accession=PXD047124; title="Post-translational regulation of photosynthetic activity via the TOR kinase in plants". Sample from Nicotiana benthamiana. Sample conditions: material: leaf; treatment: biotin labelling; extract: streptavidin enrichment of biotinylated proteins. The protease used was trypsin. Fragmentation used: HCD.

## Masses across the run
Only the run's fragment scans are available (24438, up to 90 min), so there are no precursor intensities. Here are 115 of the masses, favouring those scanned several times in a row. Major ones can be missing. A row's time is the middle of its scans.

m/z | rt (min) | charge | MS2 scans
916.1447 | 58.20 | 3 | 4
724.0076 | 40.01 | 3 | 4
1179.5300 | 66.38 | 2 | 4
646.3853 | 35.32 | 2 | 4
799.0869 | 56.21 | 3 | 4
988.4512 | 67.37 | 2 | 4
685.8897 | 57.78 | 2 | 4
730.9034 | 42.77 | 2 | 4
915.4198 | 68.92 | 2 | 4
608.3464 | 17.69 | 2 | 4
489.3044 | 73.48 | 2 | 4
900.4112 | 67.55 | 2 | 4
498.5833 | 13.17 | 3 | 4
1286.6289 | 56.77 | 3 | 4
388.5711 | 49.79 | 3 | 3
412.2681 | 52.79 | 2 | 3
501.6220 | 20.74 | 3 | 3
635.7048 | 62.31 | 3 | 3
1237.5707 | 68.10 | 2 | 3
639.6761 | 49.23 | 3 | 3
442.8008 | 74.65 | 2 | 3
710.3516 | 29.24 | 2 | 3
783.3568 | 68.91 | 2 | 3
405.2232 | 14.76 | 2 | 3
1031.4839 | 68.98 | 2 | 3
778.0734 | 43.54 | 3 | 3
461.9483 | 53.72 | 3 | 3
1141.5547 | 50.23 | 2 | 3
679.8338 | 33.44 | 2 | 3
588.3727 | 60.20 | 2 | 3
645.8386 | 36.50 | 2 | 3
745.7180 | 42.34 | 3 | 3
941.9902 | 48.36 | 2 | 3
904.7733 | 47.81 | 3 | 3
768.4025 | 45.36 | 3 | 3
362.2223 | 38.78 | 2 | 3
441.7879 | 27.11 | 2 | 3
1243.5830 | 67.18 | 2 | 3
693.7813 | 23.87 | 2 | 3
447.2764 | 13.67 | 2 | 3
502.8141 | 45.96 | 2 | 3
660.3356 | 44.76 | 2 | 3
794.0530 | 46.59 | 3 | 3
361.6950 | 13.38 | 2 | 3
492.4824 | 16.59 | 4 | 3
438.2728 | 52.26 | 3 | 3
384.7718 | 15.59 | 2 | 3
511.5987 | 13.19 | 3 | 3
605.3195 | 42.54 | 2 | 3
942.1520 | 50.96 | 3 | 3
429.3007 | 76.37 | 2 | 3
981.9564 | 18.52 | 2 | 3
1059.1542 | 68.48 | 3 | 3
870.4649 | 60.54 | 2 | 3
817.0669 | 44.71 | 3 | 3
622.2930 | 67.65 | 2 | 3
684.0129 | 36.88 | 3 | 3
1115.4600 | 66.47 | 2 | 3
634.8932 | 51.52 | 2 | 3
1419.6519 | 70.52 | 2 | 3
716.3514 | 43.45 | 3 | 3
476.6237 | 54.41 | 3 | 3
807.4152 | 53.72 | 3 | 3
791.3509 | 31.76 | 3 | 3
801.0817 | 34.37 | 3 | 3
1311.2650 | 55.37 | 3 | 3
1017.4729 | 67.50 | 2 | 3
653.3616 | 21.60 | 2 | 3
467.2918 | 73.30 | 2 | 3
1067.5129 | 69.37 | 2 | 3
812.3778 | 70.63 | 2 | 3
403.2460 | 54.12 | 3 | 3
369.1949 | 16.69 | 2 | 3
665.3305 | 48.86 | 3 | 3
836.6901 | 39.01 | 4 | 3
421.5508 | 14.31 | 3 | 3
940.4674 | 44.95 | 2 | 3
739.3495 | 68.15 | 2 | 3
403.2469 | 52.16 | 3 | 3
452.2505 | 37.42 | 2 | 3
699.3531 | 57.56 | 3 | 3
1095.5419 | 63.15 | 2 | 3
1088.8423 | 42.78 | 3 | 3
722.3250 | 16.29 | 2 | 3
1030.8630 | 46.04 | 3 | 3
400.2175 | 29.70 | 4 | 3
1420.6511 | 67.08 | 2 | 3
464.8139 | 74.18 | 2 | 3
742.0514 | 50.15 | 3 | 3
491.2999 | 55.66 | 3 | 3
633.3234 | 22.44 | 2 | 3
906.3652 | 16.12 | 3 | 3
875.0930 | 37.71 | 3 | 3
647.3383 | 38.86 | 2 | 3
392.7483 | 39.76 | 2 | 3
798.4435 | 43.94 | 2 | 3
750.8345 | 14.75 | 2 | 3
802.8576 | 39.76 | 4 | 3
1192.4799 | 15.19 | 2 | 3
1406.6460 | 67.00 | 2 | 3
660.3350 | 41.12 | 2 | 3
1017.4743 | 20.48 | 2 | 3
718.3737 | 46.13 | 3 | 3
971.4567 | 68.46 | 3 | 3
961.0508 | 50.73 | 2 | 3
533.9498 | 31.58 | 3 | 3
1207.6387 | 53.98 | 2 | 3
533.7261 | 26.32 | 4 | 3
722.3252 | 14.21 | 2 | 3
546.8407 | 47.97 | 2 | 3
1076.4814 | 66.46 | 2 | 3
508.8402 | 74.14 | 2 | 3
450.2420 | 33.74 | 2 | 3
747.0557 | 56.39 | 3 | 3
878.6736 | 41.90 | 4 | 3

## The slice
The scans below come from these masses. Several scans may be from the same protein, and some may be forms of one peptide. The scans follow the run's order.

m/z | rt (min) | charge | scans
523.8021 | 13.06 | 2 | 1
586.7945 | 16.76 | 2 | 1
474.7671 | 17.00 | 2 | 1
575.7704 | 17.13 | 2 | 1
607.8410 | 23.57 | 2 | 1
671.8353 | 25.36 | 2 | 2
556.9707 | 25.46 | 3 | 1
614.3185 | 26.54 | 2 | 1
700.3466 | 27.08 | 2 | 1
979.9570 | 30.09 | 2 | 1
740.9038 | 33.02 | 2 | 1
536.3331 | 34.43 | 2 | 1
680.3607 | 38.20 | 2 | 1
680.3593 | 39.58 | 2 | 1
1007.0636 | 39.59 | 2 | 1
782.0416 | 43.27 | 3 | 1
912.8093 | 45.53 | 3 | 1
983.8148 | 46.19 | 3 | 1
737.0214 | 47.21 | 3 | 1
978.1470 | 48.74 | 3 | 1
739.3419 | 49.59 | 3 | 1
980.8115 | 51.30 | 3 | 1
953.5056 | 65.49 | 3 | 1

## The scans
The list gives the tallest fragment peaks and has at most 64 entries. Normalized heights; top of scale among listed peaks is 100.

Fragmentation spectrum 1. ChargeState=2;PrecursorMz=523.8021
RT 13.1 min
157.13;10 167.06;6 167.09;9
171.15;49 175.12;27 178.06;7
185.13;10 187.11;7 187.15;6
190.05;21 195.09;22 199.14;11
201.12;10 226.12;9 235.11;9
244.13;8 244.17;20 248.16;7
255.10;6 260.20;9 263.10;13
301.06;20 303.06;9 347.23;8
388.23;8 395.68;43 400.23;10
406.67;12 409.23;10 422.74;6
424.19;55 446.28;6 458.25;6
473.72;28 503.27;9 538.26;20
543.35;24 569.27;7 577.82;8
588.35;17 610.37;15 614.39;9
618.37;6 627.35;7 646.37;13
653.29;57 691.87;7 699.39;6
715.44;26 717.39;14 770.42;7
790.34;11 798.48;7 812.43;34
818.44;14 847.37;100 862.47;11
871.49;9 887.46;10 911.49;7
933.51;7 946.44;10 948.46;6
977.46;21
Candidate: IAM[Oxidation]TAPVVTK
Certainty: high, 90%
Source protein: Heme-binding-like protein At3g10130, chloroplastic (LOC104241533, A0A1U7Y6B4, Nicotiana sylvestris)
What each peak is: 715.44 y7, 543.35 y5, 862.47 y8, 185.13 b2, 157.13 a2, 614.39 y6, 347.23 y3, 933.51 y9, 798.48 y8-CH4SO, 248.16 y2, 458.25 y9-H2O++, 422.74 y8-H2O++

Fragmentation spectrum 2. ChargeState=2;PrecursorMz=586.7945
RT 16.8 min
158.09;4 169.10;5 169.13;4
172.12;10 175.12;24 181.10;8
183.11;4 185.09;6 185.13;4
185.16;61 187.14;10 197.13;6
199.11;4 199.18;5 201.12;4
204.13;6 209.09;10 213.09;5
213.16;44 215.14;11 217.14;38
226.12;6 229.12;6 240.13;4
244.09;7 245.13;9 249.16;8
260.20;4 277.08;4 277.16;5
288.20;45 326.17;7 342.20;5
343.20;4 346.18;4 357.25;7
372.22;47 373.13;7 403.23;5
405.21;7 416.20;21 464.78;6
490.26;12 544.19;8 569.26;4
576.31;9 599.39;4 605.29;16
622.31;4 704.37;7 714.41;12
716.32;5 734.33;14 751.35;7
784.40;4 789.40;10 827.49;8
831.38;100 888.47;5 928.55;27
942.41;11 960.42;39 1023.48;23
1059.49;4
Candidate: LVEPEDSDIR
Certainty: very high, 99%
Source protein: Root phototropism protein 2 (LOC104226740, A0A1U7WIK7, Nicotiana sylvestris)
What each peak is: 831.38 y7, 185.16 a2, 288.20 y2, 213.16 b2, 960.42 y8, 175.12 y1, 416.20 y7++, 605.29 y5, 734.33 y6, 490.26 y4, 942.41 y8-H2O, 544.19 PEDSD internal, 326.17 VEP internal, 229.12 VE internal, 716.32 y6-H2O, 403.23 y3, 342.20 b3, 201.12 VE-CO internal, 1059.49 y9, 158.09 y1-NH3

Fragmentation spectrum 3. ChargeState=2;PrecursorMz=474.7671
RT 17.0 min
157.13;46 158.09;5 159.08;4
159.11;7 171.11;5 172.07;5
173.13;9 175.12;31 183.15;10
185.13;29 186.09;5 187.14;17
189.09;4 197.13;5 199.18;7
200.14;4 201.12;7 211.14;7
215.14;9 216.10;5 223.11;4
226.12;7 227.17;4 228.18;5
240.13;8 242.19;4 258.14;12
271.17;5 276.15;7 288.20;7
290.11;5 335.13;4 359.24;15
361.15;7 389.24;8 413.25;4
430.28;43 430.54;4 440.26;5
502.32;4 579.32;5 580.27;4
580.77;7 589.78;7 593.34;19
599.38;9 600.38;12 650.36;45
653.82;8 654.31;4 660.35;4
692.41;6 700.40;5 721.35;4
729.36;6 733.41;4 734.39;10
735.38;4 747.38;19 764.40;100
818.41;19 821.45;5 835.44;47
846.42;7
Candidate: LANGYAALR
Certainty: very high, 99%
Source protein: Uncharacterized protein LOC104231263 isoform X1 (LOC104231263, A0A1U7X7S8, Nicotiana sylvestris)
What each peak is: 764.40 y7, 835.44 y8, 157.13 a2, 650.36 y6, 430.28 y4, 175.12 y1, 185.13 b2, 593.34 y5, 747.38 y7-NH3, 818.41 y8-NH3, 359.24 y3, 288.20 y2, 158.09 y1-NH3, 271.17 a3, 172.07 NG internal, 186.09 AN internal, 335.13 NGY internal, 413.25 y4-NH3

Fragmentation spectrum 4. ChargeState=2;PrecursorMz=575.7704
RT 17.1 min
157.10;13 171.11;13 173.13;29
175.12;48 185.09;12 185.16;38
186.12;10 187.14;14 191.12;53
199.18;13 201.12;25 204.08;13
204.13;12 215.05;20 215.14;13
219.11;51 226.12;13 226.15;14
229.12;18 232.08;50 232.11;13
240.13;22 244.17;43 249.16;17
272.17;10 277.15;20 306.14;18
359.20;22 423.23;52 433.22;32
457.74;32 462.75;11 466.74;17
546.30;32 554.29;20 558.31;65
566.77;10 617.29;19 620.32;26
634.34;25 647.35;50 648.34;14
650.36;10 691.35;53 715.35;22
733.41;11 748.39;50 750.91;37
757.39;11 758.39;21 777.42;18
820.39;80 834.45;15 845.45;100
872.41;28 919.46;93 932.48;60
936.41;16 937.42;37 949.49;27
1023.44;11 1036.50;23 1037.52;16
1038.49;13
Candidate: AC[Carbamidomethyl]VEANFPSR
Certainty: very high, 99%
Source protein: Root phototropism protein 2 (LOC104226740, A0A1U7WIK7, Nicotiana sylvestris)
What each peak is: 919.46 y8, 820.39 y7, 691.35 y6, 232.08 b2, 175.12 y1, 620.32 y5, 359.20 y3, 204.08 a2, 566.77 precursor-H2O++

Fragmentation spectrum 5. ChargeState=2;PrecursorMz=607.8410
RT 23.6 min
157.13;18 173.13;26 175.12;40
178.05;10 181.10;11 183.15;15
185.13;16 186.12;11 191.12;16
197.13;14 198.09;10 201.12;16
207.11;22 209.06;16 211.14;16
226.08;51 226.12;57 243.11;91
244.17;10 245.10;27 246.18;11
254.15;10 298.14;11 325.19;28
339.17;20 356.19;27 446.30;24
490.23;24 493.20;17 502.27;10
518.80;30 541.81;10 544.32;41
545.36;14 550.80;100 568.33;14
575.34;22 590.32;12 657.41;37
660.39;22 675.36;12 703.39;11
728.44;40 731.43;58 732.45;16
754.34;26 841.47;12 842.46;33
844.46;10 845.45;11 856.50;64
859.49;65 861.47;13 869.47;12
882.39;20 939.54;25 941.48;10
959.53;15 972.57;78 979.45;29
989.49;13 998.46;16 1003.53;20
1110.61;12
Candidate: NQLQADVSLVK
Certainty: very high, 99%
Source protein: Root phototropism protein 2 (LOC104226740, A0A1U7WIK7, Nicotiana sylvestris)
What each peak is: 243.11 b2, 972.57 y9, 859.49 y8, 731.43 y7, 226.08 b2-NH3, 842.46 y8-NH3, 356.19 b3, 446.30 y4, 660.39 y6, 339.17 b3-NH3, 545.36 y5, 841.47 y8-H2O, 246.18 y2

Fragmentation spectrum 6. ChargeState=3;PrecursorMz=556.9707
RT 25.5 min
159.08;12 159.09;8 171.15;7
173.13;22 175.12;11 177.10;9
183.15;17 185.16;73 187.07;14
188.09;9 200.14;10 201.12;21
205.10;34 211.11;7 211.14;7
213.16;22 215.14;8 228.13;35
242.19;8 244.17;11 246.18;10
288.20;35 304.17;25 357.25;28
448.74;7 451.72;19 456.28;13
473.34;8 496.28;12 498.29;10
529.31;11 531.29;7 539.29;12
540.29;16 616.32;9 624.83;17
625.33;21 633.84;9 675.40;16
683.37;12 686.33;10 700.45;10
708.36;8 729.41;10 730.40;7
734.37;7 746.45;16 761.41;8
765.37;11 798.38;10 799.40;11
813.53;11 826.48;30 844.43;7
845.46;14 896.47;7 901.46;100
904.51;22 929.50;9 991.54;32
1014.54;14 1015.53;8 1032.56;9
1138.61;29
Candidate: FGVVQFSGTASDKVVK
Certainty: very high, 99%
Source protein: Heme-binding-like protein At3g10130, chloroplastic (LOC104241533, A0A1U7Y6B4, Nicotiana sylvestris)
What each peak is: 205.10 b2, 991.54 y10, 1138.61 y11, 304.17 b3, 904.51 y9, 173.13 y3++, 625.33 y12-NH3++, 624.83 y12-H2O++, 675.40 y6, 496.28 y10++, 683.37 y13++, 246.18 y2, 729.41 y7-NH3, 633.84 y12++, 177.10 a2, 473.34 y4, 761.41 y15++, 531.29 b5

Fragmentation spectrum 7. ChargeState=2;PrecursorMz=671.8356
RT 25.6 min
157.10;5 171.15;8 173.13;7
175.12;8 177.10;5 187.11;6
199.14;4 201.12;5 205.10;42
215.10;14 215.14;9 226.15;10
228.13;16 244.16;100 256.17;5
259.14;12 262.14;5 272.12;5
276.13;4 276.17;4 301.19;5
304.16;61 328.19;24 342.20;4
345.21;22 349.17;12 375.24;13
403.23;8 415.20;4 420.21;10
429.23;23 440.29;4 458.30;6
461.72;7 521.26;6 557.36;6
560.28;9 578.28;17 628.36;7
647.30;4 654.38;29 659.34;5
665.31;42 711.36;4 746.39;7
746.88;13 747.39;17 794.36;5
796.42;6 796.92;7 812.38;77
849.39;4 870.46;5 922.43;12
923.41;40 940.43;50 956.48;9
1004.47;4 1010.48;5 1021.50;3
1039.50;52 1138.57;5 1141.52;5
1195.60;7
Against scan 6, the neutral mass is about 326.23 Da lighter. Recurring here: scan 6's b2 and b3. Shifted by that mass: that scan's y6 to 349.17 (y3 here), y9 to 578.28 (y6 here), y10 to 665.31 (y7 here), y11 to 812.38 (y8 here).
Candidate: FGVVQFSGTASDK
Certainty: very high, 99%
Source protein: Heme-binding-like protein At3g10130, chloroplastic (LOC104241533, A0A1U7Y6B4, Nicotiana sylvestris)
What each peak is: 812.38 y8, 304.16 b3, 1039.50 y10, 940.43 y9, 205.10 b2, 665.31 y7, 923.41 y9-NH3, 578.28 y6, 747.39 b7-H2O, 228.13 VQ internal, 375.24 a4, 922.43 y9-H2O, 349.17 y3, 420.21 y4, 403.23 b4, 171.15 VV-CO internal, 461.72 y9-H2O++, 1195.60 y12, 521.26 y5, 794.36 y8-H2O, 157.10 GV internal, 262.14 y2, 177.10 a2, 256.17 GVV internal, 1138.57 y11, 276.17 a3, 647.30 y7-H2O, 276.13 QF internal, 199.14 VV internal, 1021.50 y10-H2O

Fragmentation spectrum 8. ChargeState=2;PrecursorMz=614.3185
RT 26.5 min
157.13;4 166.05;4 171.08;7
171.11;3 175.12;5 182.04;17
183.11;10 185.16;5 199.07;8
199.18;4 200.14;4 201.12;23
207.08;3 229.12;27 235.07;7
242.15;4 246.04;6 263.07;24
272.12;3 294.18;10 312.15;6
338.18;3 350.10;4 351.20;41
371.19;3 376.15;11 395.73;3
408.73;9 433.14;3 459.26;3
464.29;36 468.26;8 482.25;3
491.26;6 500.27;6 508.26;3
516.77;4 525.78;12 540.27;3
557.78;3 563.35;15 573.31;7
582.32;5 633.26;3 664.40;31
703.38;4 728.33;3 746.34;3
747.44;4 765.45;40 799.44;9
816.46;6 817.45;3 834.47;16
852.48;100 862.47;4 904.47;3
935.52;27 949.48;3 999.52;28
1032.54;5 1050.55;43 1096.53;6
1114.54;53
Candidate: IDM[Oxidation]STTVLGFK
Certainty: very high, 99%
Source protein: (S)-2-hydroxy-acid oxidase (LOC104245167, A0A1U7YAR6, Nicotiana sylvestris)
What each peak is: 852.48 y8, 1114.54 y10, 1050.55 y10-CH4SO, 351.20 y3, 765.45 y7, 464.29 y4, 664.40 y6, 999.52 y9, 229.12 b2, 935.52 y9-CH4SO, 263.07 DM[Oxidation] internal, 201.12 a2, 834.47 y8-H2O, 563.35 y5, 525.78 y10-CH4SO++, 376.15 b3, 294.18 y2, 235.07 M[Oxidation]S internal, 1096.53 y10-H2O, 312.15 b3-CH4SO, 491.26 y9-H2O++, 582.32 precursor-CH4SO++, 747.44 y7-H2O, 350.10 DM[Oxidation]S internal, 746.34 b7-H2O, 207.08 M[Oxidation]S-CO internal, 557.78 y10++, 171.11 LG internal

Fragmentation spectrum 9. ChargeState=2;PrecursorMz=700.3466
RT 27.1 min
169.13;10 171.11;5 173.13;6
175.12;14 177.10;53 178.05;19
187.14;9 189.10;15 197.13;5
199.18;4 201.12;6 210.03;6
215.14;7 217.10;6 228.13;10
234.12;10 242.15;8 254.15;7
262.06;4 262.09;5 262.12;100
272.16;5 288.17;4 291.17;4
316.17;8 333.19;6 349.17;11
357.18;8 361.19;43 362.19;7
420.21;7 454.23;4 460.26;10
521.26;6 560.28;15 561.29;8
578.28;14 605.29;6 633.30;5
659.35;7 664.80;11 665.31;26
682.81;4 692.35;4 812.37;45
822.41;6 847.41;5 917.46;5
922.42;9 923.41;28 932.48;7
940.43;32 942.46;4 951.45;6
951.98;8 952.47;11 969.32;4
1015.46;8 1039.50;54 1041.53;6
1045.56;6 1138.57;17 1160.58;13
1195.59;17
Relative to scan 7, this peptide measures about 57.02 Da heavier. Shared peaks include that scan's y4, y5, y6, y7, y8, y9, y10 and y12. Shifted by that mass: that scan's b2 to 262.12, b3 to 361.19, b4 to 460.26.
Candidate: [Carbamidomethyl]-FGVVQFSGTASDK
Certainty: high, 90%
Source protein: Heme-binding-like protein At3g10130, chloroplastic (LOC104241533, A0A1U7Y6B4, Nicotiana sylvestris)
What each peak is: 262.12 b2, 1039.50 y10, 177.10 a1, 812.37 y8, 361.19 b3, 940.43 y9, 923.41 y9-NH3, 665.31 y7, 1195.59 y12, 560.28 y6-H2O, 578.28 y6, 349.17 y3, 228.13 VQ internal, 234.12 a2, 460.26 b4, 922.42 y9-H2O, 420.21 y4, 333.19 a3, 521.26 y5, 822.41 b7

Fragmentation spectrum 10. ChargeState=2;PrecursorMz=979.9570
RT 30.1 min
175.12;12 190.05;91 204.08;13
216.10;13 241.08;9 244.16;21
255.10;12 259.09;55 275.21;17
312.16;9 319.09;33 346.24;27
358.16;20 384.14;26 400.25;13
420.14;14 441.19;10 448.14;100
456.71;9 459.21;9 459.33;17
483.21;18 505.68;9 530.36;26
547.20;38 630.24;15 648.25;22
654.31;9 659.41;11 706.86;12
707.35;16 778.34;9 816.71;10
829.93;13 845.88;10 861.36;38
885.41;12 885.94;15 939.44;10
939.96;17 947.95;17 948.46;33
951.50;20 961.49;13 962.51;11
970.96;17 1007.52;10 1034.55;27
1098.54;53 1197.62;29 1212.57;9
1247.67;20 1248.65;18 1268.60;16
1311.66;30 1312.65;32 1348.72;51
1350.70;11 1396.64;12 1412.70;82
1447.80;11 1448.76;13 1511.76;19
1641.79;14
Candidate: [Acetyl]-M[Oxidation]EEVTNVM[Oxidation]EYEAIAKK
Certainty: very high, 99%
Source protein: (S)-2-hydroxy-acid oxidase (LOC104245167, A0A1U7YAR6, Nicotiana sylvestris)
What each peak is: 448.14 b3, 190.05 b1, 1412.70 y12, 259.09 EE internal, 1098.54 y9, 547.20 b4, 861.36 b7, 948.46 precursor-CH4SO++ 13C, 319.09 b2, 1312.65 y11 13C, 1311.66 y11, 1197.62 y10, 346.24 y3, 1034.55 y9-CH4SO, 384.14 b3-CH4SO, 530.36 y5, 648.25 b5, 358.16 EEV internal, 951.50 y8, 1247.67 y11-CH4SO, 1511.76 y13, 483.21 b4-CH4SO, 970.96 precursor-H2O++, 459.33 y4, 947.95 precursor-CH4SO++, 275.21 y2, 707.35 y12++ 13C, 630.24 b5-H2O, 420.14 a3, 216.10 TN internal, 255.10 b2-CH4SO, 706.86 y12++, 659.41 y6, 241.08 EE-H2O internal, 459.21 EEVT internal

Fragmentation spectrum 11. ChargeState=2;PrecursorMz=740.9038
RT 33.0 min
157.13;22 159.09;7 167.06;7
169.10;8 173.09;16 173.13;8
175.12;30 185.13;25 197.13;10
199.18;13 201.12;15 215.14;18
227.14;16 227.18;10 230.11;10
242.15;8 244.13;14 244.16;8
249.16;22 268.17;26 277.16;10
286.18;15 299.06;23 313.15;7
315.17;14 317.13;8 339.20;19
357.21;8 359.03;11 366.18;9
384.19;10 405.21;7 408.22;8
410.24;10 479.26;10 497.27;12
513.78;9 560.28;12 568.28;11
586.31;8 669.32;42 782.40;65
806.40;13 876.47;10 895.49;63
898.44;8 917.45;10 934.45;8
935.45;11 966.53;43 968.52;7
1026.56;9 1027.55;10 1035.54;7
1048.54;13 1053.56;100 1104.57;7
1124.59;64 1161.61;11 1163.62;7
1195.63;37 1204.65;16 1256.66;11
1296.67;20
Candidate: ALTAASAIITYTER
Certainty: very high, 99%
Source protein: Root phototropism protein 2 (LOC104226740, A0A1U7WIK7, Nicotiana sylvestris)
What each peak is: 1053.56 y9, 782.40 y6, 1124.59 y10, 895.49 y7, 966.53 y8, 669.32 y5, 1195.63 y11, 175.12 y1, 268.17 b3-H2O, 185.13 b2, 157.13 a2, 339.20 b4-H2O, 215.14 LT internal, 173.09 TA internal, 286.18 b3, 244.13 TAA internal, 199.18 II-CO internal, 497.27 b6-H2O, 568.28 y4, 410.24 b5-H2O, 227.18 II internal, 197.13 LT-H2O internal, 230.11 AAS internal, 357.21 b4, 405.21 y3, 1035.54 y9-H2O

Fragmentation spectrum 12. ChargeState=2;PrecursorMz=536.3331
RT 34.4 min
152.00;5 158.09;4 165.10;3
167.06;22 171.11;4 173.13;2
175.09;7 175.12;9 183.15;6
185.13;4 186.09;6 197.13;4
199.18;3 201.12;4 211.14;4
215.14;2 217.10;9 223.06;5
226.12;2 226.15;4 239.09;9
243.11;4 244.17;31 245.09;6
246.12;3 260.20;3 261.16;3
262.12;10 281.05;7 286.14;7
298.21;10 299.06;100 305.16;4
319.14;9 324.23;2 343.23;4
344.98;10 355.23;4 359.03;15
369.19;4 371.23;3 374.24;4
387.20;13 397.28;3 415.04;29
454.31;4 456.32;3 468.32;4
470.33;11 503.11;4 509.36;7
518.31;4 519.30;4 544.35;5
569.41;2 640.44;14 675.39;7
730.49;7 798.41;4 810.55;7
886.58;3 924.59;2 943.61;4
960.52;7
Candidate: FNGIAILVPK
Certainty: very high, 99%
Source protein: Root phototropism protein 2 (LOC104226740, A0A1U7WIK7, Nicotiana sylvestris)
What each peak is: 244.17 y2, 640.44 y6, 262.12 b2, 319.14 b3, 810.55 y8, 245.09 b2-NH3, 343.23 y3, 226.15 y2-H2O, 456.32 y4, 569.41 y5, 924.59 y9
Probably co-isolated: LGDIMGILNK (2+, m/z 537.31): 171.11 b2, 261.16 y2, 286.14 b3, 374.24 y3, 544.35 y5, 675.39 y6, 960.52 y9

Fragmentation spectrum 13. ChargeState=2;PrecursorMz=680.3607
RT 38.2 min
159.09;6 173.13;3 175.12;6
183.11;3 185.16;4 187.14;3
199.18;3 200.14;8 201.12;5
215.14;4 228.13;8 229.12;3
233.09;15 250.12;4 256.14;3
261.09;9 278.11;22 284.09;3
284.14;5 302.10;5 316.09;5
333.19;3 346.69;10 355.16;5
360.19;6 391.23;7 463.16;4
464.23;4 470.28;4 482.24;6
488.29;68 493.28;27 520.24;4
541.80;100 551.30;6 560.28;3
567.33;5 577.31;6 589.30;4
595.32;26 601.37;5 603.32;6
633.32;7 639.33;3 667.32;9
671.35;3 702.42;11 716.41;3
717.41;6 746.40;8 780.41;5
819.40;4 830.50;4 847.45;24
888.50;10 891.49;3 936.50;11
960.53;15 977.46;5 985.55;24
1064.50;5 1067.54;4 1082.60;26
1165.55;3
Candidate: YNPPWTIPPFK
Certainty: very high, 99%
Source protein: Heme-binding-like protein At3g10130, chloroplastic (LOC104241533, A0A1U7Y6B4, Nicotiana sylvestris)
What each peak is: 541.80 y9++, 488.29 y4, 493.28 y8++, 1082.60 y9, 595.32 PPWTI internal, 985.55 y8, 278.11 b2, 702.42 y6, 888.50 y7, 261.09 b2-NH3, 391.23 y3, 482.24 PPWT internal, 159.09 imm(W), 601.37 y5, 284.14 PW internal, 215.14 TI internal, 250.12 a2, 470.28 y4-H2O, 671.35 precursor-H2O++, 187.14 TI-CO internal, 256.14 PW-CO internal

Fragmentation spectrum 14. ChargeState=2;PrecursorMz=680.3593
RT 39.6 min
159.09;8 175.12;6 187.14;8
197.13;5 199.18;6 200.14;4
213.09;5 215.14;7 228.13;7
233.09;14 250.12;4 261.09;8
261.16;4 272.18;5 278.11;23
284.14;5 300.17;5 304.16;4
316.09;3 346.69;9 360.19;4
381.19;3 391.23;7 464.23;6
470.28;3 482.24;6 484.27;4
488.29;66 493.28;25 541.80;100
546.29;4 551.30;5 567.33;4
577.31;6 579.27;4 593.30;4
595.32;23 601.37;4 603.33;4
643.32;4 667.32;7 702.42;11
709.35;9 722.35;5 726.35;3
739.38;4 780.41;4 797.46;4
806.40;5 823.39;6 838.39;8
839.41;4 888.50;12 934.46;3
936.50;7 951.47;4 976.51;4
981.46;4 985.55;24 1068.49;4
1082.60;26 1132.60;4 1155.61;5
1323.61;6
The same precursor as scan 13. Recurring here: that scan's y4, y5, y6, y7, y8, y8++, y9 and y9++.
Candidate: YNPPWTIPPFK
Certainty: very high, 99%
Source protein: Heme-binding-like protein At3g10130, chloroplastic (LOC104241533, A0A1U7Y6B4, Nicotiana sylvestris)
What each peak is: 541.80 y9++, 488.29 y4, 1082.60 y9, 493.28 y8++, 985.55 y8, 595.32 PPWTI internal, 278.11 b2, 888.50 y7, 702.42 y6, 261.09 b2-NH3, 159.09 imm(W), 187.14 TI-CO internal, 391.23 y3, 215.14 TI internal, 482.24 PPWT internal, 197.13 TI-H2O internal, 284.14 PW internal, 250.12 a2, 601.37 y5, 484.27 y8-H2O++, 951.47 b8-H2O, 381.19 PPW internal

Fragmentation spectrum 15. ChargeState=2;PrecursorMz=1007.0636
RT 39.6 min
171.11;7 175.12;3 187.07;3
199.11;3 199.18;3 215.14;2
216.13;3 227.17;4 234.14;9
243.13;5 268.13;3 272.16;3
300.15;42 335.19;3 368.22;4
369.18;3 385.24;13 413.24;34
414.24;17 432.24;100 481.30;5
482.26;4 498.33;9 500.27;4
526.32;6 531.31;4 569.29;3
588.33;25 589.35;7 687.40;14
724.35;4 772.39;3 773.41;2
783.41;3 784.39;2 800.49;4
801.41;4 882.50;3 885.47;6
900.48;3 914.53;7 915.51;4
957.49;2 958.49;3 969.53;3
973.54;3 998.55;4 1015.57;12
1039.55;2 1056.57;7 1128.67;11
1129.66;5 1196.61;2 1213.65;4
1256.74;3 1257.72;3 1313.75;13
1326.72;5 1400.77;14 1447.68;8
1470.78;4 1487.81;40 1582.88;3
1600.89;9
Candidate: LGELISSGQLTNIVGVPTSK
Certainty: low, 50%
Other candidates: LGELLSSGQLTNIVGVPTSK (low, 50%)
The sequence fits with Ile and with Leu.
Source protein: ribose-5-phosphate isomerase (LOC104221680, A0A1U7VT74, Nicotiana sylvestris)
What each peak is, assuming the first: 432.24 y4, 300.15 b3, 1487.81 y15, 413.24 b4, 588.33 y6, 414.24 y4-H2O, 687.40 y7, 1400.77 y14, 1313.75 y13, 385.24 a4, 1015.57 y10, 1128.67 y11, 498.33 a5, 234.14 y2, 1600.89 y16, 171.11 b2, 914.53 y9, 526.32 b5, 885.47 b9, 1326.72 b13, 243.13 EL internal, 1470.78 y15-NH3, 531.31 y5, 998.55 b10, 800.49 y8, 227.17 LI internal, 1213.65 b12, 272.16 a3, 187.07 GE internal, 199.11 PT internal, 199.18 LI-CO internal, 1582.88 y16-H2O, 216.13 y2-H2O, 335.19 y3, 215.14 LT internal, 1196.61 b12-NH3

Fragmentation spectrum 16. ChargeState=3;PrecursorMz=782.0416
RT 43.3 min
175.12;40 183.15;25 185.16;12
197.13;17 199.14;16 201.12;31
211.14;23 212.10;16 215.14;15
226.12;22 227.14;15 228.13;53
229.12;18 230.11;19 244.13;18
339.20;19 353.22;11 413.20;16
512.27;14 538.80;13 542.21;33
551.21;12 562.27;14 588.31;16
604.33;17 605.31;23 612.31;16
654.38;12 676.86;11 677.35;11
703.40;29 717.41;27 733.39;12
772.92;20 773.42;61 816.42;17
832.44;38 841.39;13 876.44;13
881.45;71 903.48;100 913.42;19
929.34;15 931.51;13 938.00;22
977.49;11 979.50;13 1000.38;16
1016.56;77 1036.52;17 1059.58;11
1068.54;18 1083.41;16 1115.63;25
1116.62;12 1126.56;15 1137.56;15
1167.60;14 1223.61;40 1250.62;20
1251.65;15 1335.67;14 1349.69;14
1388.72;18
Candidate: LPM[Oxidation]FGC[Trioxidation]TDATQVLAEVEEAKK
Certainty: high, 85%
Source protein: Ribulose bisphosphate carboxylase small subunit, chloroplastic 1 (RBCS1, P69250, Nicotiana sylvestris) (or a close relative)
What each peak is: 903.48 y8, 1016.56 y9, 832.44 y7, 703.40 y6, 1115.63 y10, 183.15 a2, 211.14 b2, 816.42 y15++, 604.33 y5, 1083.41 b10-H2O, 1000.38 b9, 929.34 b8, 562.27 b5

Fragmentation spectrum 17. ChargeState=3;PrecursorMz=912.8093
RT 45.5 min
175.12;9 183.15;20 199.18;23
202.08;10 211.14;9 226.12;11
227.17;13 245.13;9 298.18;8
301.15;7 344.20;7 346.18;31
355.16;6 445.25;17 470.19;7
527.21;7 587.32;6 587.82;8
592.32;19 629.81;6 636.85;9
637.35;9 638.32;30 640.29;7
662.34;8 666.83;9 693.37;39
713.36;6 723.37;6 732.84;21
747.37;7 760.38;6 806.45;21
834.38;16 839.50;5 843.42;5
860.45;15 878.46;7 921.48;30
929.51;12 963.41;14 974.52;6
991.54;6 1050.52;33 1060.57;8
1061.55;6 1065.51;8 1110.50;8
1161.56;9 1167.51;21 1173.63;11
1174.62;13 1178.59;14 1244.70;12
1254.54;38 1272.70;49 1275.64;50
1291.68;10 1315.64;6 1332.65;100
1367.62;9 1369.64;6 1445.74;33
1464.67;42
Candidate: IISNTTFTISNVIGPQEDITFVGNR
Certainty: very high, 99%
Source protein: O-acyltransferase WSD1-like (LOC104217957, A0A1U7VXB0, Nicotiana sylvestris)
What each peak is: 1332.65 y12, 1275.64 y11, 693.37 y6, 1445.74 y13, 1050.52 y9, 346.18 y3, 638.32 y11++, 921.48 y8, 199.18 a2, 806.45 y7, 592.32 y5, 445.25 y4, 860.45 b8-H2O, 1178.59 y10, 1174.62 b11-H2O, 227.17 b2, 226.12 PQ internal, 1291.68 b12, 202.08 SN internal, 175.12 y1, 666.83 y12++, 1161.56 y10-NH3, 1060.57 b10-H2O, 470.19 PQED internal, 878.46 b8, 301.15 SNV internal, 991.54 b9, 355.16 PQE internal, 974.52 b9-NH3, 1315.64 y12-NH3, 723.37 y13++, 629.81 y11-NH3++, 1061.55 b10-NH3, 760.38 b7-NH3

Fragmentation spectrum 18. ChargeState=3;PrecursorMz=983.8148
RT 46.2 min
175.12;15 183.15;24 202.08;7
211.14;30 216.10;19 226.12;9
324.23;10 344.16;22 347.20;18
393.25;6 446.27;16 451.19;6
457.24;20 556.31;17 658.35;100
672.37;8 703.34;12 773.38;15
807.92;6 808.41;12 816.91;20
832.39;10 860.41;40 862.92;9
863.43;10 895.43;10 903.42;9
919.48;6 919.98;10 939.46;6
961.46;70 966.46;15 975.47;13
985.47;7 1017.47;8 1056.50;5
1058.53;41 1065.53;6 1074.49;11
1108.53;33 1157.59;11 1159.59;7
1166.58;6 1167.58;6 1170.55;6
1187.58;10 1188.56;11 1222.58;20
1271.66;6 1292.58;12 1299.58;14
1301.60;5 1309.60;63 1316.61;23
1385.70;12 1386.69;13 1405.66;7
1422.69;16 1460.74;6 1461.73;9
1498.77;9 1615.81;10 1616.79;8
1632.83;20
Candidate: SQQLVM[Oxidation]EANGLEPLLSNFTSDPDVTAR as its M+1 isotope
Certainty: very high, 99%
Source protein: a variant or close relative of Uncharacterized protein LOC104231263 isoform X1 (LOC104231263, A0A1U7X7S8, Nicotiana sylvestris)
What each peak is: 658.35 y6, 961.46 y9, 1309.60 y12, 860.41 y8, 1108.53 y10, 211.14 PL internal, 183.15 PL-CO internal, 1316.61 b12, 344.16 b3, 1632.83 y15, 457.24 b4, 816.91 y15++, 1222.58 y11, 216.10 b2, 347.20 y3, 556.31 b5, 446.27 y4, 1422.69 y13, 175.12 y1, 773.38 y7, 1299.58 b12-NH3, 1292.58 y12-NH3, 703.34 b6, 808.41 y15-NH3++, 1188.56 y22-NH3++, 1074.49 b10, 1615.81 y15-NH3, 324.23 PLL internal, 832.39 b7, 1187.58 b11, 903.42 b8, 1017.47 b9, 672.37 PLLSNF internal, 202.08 SN internal, 1405.66 y13-NH3, 1170.55 b11-NH3, 807.92 y15-H2O++

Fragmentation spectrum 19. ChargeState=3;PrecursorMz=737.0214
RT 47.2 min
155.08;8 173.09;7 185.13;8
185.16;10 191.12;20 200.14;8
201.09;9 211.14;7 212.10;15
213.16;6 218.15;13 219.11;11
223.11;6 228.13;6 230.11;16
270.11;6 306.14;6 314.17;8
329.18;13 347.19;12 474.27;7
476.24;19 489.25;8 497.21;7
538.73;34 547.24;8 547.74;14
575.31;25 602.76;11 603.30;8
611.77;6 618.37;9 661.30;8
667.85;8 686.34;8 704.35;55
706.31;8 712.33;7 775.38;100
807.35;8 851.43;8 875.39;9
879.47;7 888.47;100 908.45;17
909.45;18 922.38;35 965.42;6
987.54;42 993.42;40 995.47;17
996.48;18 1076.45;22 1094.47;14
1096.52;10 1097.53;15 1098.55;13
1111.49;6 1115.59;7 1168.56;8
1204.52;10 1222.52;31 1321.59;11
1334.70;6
Candidate: LPMFGC[Carbamidomethyl]TDATQVLAEVEEAK
Certainty: high, 90%
Other candidates: PLMFGC[Carbamidomethyl]TDATQVLAEVEEAK (very low, 10%)
The peaks leave doubt about the order of one residue pair.
Source protein: Ribulose bisphosphate carboxylase small subunit, chloroplastic 1 (RBCS1, P69250, Nicotiana sylvestris) (or a close relative)
What each peak is, assuming the first: 775.38 y7, 888.47 y8, 704.35 y6, 987.54 y9, 993.42 b9, 922.38 b8, 1222.52 b11, 575.31 y5, 1076.45 b10-H2O, 476.24 y4, 230.11 TQ internal, 212.10 TQ-H2O internal, 1094.47 b10, 218.15 y2, 329.18 y3-H2O, 347.19 y3, 1321.59 b12, 1204.52 b11-H2O, 185.16 VL-CO internal, 201.09 AE internal, 807.35 b7, 200.14 y2-H2O, 686.34 y6-H2O, 706.31 b6, 155.08 AT-H2O internal, 314.17 LAE internal, 185.13 LA internal, 489.25 b4, 1115.59 y10, 211.14 b2, 173.09 AT internal, 965.42 a9, 228.13 QV internal, 213.16 VL internal
Probably co-isolated: AFSYAELEQATSGFTEELGR (3+, m/z 736.02): 219.11 b2, 306.14 b3, 474.27 y4, 851.43 y7, 908.45 y8, 995.47 y9, 1096.52 y10

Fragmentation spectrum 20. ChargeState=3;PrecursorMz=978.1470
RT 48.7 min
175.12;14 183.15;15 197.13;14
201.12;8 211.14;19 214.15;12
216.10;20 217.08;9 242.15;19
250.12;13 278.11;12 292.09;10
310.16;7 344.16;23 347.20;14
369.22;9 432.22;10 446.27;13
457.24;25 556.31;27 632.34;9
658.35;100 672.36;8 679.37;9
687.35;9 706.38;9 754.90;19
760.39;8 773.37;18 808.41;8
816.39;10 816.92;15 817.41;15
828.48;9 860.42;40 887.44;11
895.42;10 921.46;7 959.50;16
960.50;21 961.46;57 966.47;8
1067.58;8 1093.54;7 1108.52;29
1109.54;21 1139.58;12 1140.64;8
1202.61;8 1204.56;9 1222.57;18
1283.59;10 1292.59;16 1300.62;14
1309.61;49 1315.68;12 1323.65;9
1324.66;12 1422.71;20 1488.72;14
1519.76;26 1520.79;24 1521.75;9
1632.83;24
Candidate: SQQLVMEANGLEPLLSNFTSDPDVTAR
Certainty: very high, 99%
Source protein: a variant or close relative of Uncharacterized protein LOC104231263 isoform X1 (LOC104231263, A0A1U7X7S8, Nicotiana sylvestris)
What each peak is: 658.35 y6, 961.46 y9, 1309.61 y12, 860.42 y8, 1108.52 y10, 556.31 b5, 457.24 b4, 1632.83 y15, 344.16 b3, 1422.71 y13, 216.10 b2, 211.14 PL internal, 242.15 QL internal, 773.37 y7, 1222.57 y11, 1292.59 y12-NH3, 183.15 PL-CO internal, 816.92 y15++, 1300.62 b12, 347.20 y3, 175.12 y1, 446.27 y4, 214.15 QL-CO internal, 887.44 b8, 1283.59 b12-NH3, 816.39 b7, 1204.56 y11-H2O, 687.35 b6, 808.41 y15-NH3++, 201.12 LS internal, 966.47 y18++

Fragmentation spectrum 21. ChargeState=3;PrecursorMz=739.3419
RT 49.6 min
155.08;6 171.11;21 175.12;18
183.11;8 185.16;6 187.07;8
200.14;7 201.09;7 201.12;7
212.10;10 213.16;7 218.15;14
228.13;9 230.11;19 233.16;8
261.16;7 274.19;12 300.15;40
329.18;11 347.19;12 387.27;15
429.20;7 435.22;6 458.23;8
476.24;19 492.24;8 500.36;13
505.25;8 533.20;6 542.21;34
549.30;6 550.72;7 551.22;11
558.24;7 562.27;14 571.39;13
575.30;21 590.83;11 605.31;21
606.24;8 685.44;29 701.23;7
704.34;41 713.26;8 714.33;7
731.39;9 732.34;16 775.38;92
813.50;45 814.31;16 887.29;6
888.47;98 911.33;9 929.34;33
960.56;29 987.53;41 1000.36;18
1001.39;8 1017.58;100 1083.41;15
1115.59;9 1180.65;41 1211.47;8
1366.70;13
Against scan 16, the neutral mass is about 128.10 Da lighter. Recurring here: that scan's b5, b8 and b9. Shifted by that mass: scan 16's y5 to 476.24 (y4 here), y6 to 575.30 (y5 here), y7 to 704.34 (y6 here), y8 to 775.38 (y7 here), y9 to 888.47 (y8 here).
Candidate: LPM[Oxidation]FGC[Trioxidation]TDATQVLAEVEEAK
Certainty: high, 85%
Source protein: Ribulose bisphosphate carboxylase small subunit, chloroplastic 1 (RBCS1, P69250, Nicotiana sylvestris) (or a close relative)
What each peak is: 888.47 y8, 775.38 y7, 987.53 y9, 704.34 y6, 300.15 AEV internal, 929.34 b8, 575.30 y5, 476.24 y4, 230.11 TQ internal, 1000.36 b9, 814.31 b7, 1083.41 b10-H2O, 562.27 b5, 218.15 y2, 347.19 y3, 329.18 y3-H2O, 212.10 TQ-H2O internal, 1115.59 y10, 911.33 b8-H2O, 228.13 QV internal, 458.23 y4-H2O, 1211.47 b11-H2O, 713.26 b6, 187.07 DA internal, 505.25 b4, 701.23 PM[Oxidation]FGC[Trioxidation]T internal, 201.12 y2-NH3, 213.16 VL internal, 201.09 AE internal, 200.14 y2-H2O, 185.16 VL-CO internal, 549.30 y10-H2O++

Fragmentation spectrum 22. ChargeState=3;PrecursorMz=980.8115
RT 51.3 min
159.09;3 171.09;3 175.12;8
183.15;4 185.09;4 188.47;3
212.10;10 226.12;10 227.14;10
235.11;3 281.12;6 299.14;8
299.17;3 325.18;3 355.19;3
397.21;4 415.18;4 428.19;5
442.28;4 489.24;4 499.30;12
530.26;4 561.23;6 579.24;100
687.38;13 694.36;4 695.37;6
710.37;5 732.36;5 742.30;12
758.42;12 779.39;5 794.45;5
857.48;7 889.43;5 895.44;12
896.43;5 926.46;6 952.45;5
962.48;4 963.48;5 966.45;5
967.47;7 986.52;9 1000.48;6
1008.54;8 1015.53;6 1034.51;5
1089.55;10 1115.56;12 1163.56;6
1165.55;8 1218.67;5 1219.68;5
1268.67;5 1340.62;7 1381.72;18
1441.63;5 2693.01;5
Candidate: ATSAAGTIMTLSSWATSSVEEVASTGPGIR as its M+2 isotope
Certainty: high, 90%
Source protein: a variant or close relative of (S)-2-hydroxy-acid oxidase (LOC104245167, A0A1U7YAR6, Nicotiana sylvestris)
What each peak is: 687.38 y7, 758.42 y8, 499.30 y5, 1115.56 y11, 986.52 y10, 175.12 y1, 857.48 y9, 952.45 y19-NH3++, 442.28 y4, 159.09 imm(W)

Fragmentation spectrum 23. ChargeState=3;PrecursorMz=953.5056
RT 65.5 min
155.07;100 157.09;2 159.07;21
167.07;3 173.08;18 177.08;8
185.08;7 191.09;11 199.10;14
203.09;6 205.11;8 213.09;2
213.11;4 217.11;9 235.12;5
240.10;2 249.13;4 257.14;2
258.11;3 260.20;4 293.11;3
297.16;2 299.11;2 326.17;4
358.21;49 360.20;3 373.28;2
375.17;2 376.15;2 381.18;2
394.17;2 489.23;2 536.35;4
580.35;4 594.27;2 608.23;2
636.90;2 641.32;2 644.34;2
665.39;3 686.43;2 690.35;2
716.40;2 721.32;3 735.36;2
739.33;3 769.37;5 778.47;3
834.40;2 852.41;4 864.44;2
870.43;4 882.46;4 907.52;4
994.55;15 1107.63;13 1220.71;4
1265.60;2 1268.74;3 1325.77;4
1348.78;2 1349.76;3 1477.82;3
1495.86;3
Candidate: YETLSYLPDLSVEQLLSEIEYLLK
Certainty: very high, 99%
Source protein: a variant or close relative of Ribulose bisphosphate carboxylase small subunit, chloroplastic 1 (RBCS1, P69250, Nicotiana sylvestris)
What each peak is: 994.55 y8, 1107.63 y9, 1220.71 y10, 260.20 y2, 907.52 y7, 536.35 y4, 870.43 b7, 852.41 b7-H2O, 293.11 b2, 665.39 y5, 778.47 y6, 739.33 b6-H2O, 1477.82 y12, 376.15 b3-H2O, 394.17 b3, 373.28 y3, 1348.78 y11, 489.23 b4-H2O, 594.27 b5

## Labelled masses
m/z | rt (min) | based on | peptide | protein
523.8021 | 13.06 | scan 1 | IAM[Oxidation]TAPVVTK | Heme-binding-like protein At3g10130, chloroplastic (A0A1U7Y6B4)
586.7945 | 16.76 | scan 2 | LVEPEDSDIR | Root phototropism protein 2 (A0A1U7WIK7)
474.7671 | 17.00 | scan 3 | LANGYAALR | Uncharacterized protein LOC104231263 isoform X1 (A0A1U7X7S8)
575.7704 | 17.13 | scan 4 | AC[Carbamidomethyl]VEANFPSR | Root phototropism protein 2 (A0A1U7WIK7)
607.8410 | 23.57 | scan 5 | NQLQADVSLVK | Root phototropism protein 2 (A0A1U7WIK7)
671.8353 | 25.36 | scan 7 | FGVVQFSGTASDK | Heme-binding-like protein At3g10130, chloroplastic (A0A1U7Y6B4)
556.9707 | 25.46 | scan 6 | FGVVQFSGTASDKVVK | Heme-binding-like protein At3g10130, chloroplastic (A0A1U7Y6B4)
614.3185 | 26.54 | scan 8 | IDM[Oxidation]STTVLGFK | (S)-2-hydroxy-acid oxidase (A0A1U7YAR6)
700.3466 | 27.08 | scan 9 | [Carbamidomethyl]-FGVVQFSGTASDK | Heme-binding-like protein At3g10130, chloroplastic (A0A1U7Y6B4)
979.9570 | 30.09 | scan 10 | [Acetyl]-M[Oxidation]EEVTNVM[Oxidation]EYEAIAKK | (S)-2-hydroxy-acid oxidase (A0A1U7YAR6)
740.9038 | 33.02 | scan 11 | ALTAASAIITYTER | Root phototropism protein 2 (A0A1U7WIK7)
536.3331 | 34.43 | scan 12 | FNGIAILVPK | Root phototropism protein 2 (A0A1U7WIK7)
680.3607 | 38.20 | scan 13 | YNPPWTIPPFK | Heme-binding-like protein At3g10130, chloroplastic (A0A1U7Y6B4)
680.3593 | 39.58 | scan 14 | YNPPWTIPPFK | Heme-binding-like protein At3g10130, chloroplastic (A0A1U7Y6B4)
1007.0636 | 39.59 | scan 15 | LGELISSGQLTNIVGVPTSK (I or L uncertain) | ribose-5-phosphate isomerase (A0A1U7VT74)
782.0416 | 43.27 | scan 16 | LPM[Oxidation]FGC[Trioxidation]TDATQVLAEVEEAKK | RBCS1 (or a close relative)
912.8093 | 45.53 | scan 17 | IISNTTFTISNVIGPQEDITFVGNR | O-acyltransferase WSD1-like (A0A1U7VXB0)
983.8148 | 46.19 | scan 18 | SQQLVM[Oxidation]EANGLEPLLSNFTSDPDVTAR as its M+1 isotope | a variant or close relative of Uncharacterized protein LOC104231263 isoform X1 (A0A1U7X7S8)
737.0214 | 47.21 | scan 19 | LPMFGC[Carbamidomethyl]TDATQVLAEVEEAK | RBCS1 (or a close relative)
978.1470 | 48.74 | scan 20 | SQQLVMEANGLEPLLSNFTSDPDVTAR | a variant or close relative of Uncharacterized protein LOC104231263 isoform X1 (A0A1U7X7S8)
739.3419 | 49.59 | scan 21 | LPM[Oxidation]FGC[Trioxidation]TDATQVLAEVEEAK | RBCS1 (or a close relative)
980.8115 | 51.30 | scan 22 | ATSAAGTIMTLSSWATSSVEEVASTGPGIR as its M+2 isotope | a variant or close relative of (S)-2-hydroxy-acid oxidase (A0A1U7YAR6)
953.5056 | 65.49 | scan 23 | YETLSYLPDLSVEQLLSEIEYLLK | a variant or close relative of RBCS1

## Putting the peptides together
- Scans 1, 6, 7, 9, 13 and 14: 4 peptides of Heme-binding-like protein At3g10130, chloroplastic (LOC104241533, A0A1U7Y6B4, Nicotiana sylvestris). These scans cover residues 87-96, 139-154 and 180-190 of its 199 residues.
- Scans 2, 4, 5, 11 and 12: 5 peptides of Root phototropism protein 2 (LOC104226740, A0A1U7WIK7, Nicotiana sylvestris). These scans cover residues 171-180, 212-225, 241-250, 386-395 and 483-493 of its 574 residues.
- Scans 3, 18 and 20: 2 peptides of Uncharacterized protein LOC104231263 isoform X1 (LOC104231263, A0A1U7X7S8, Nicotiana sylvestris) or of its close relatives.
- Scans 8, 10 and 22: 3 peptides of (S)-2-hydroxy-acid oxidase (LOC104245167, A0A1U7YAR6, Nicotiana sylvestris) or of its close relatives.
- Scans 16, 19, 21 and 23: 3 peptides of Ribulose bisphosphate carboxylase small subunit, chloroplastic 1 (RBCS1, P69250, Nicotiana sylvestris) or of its close relatives.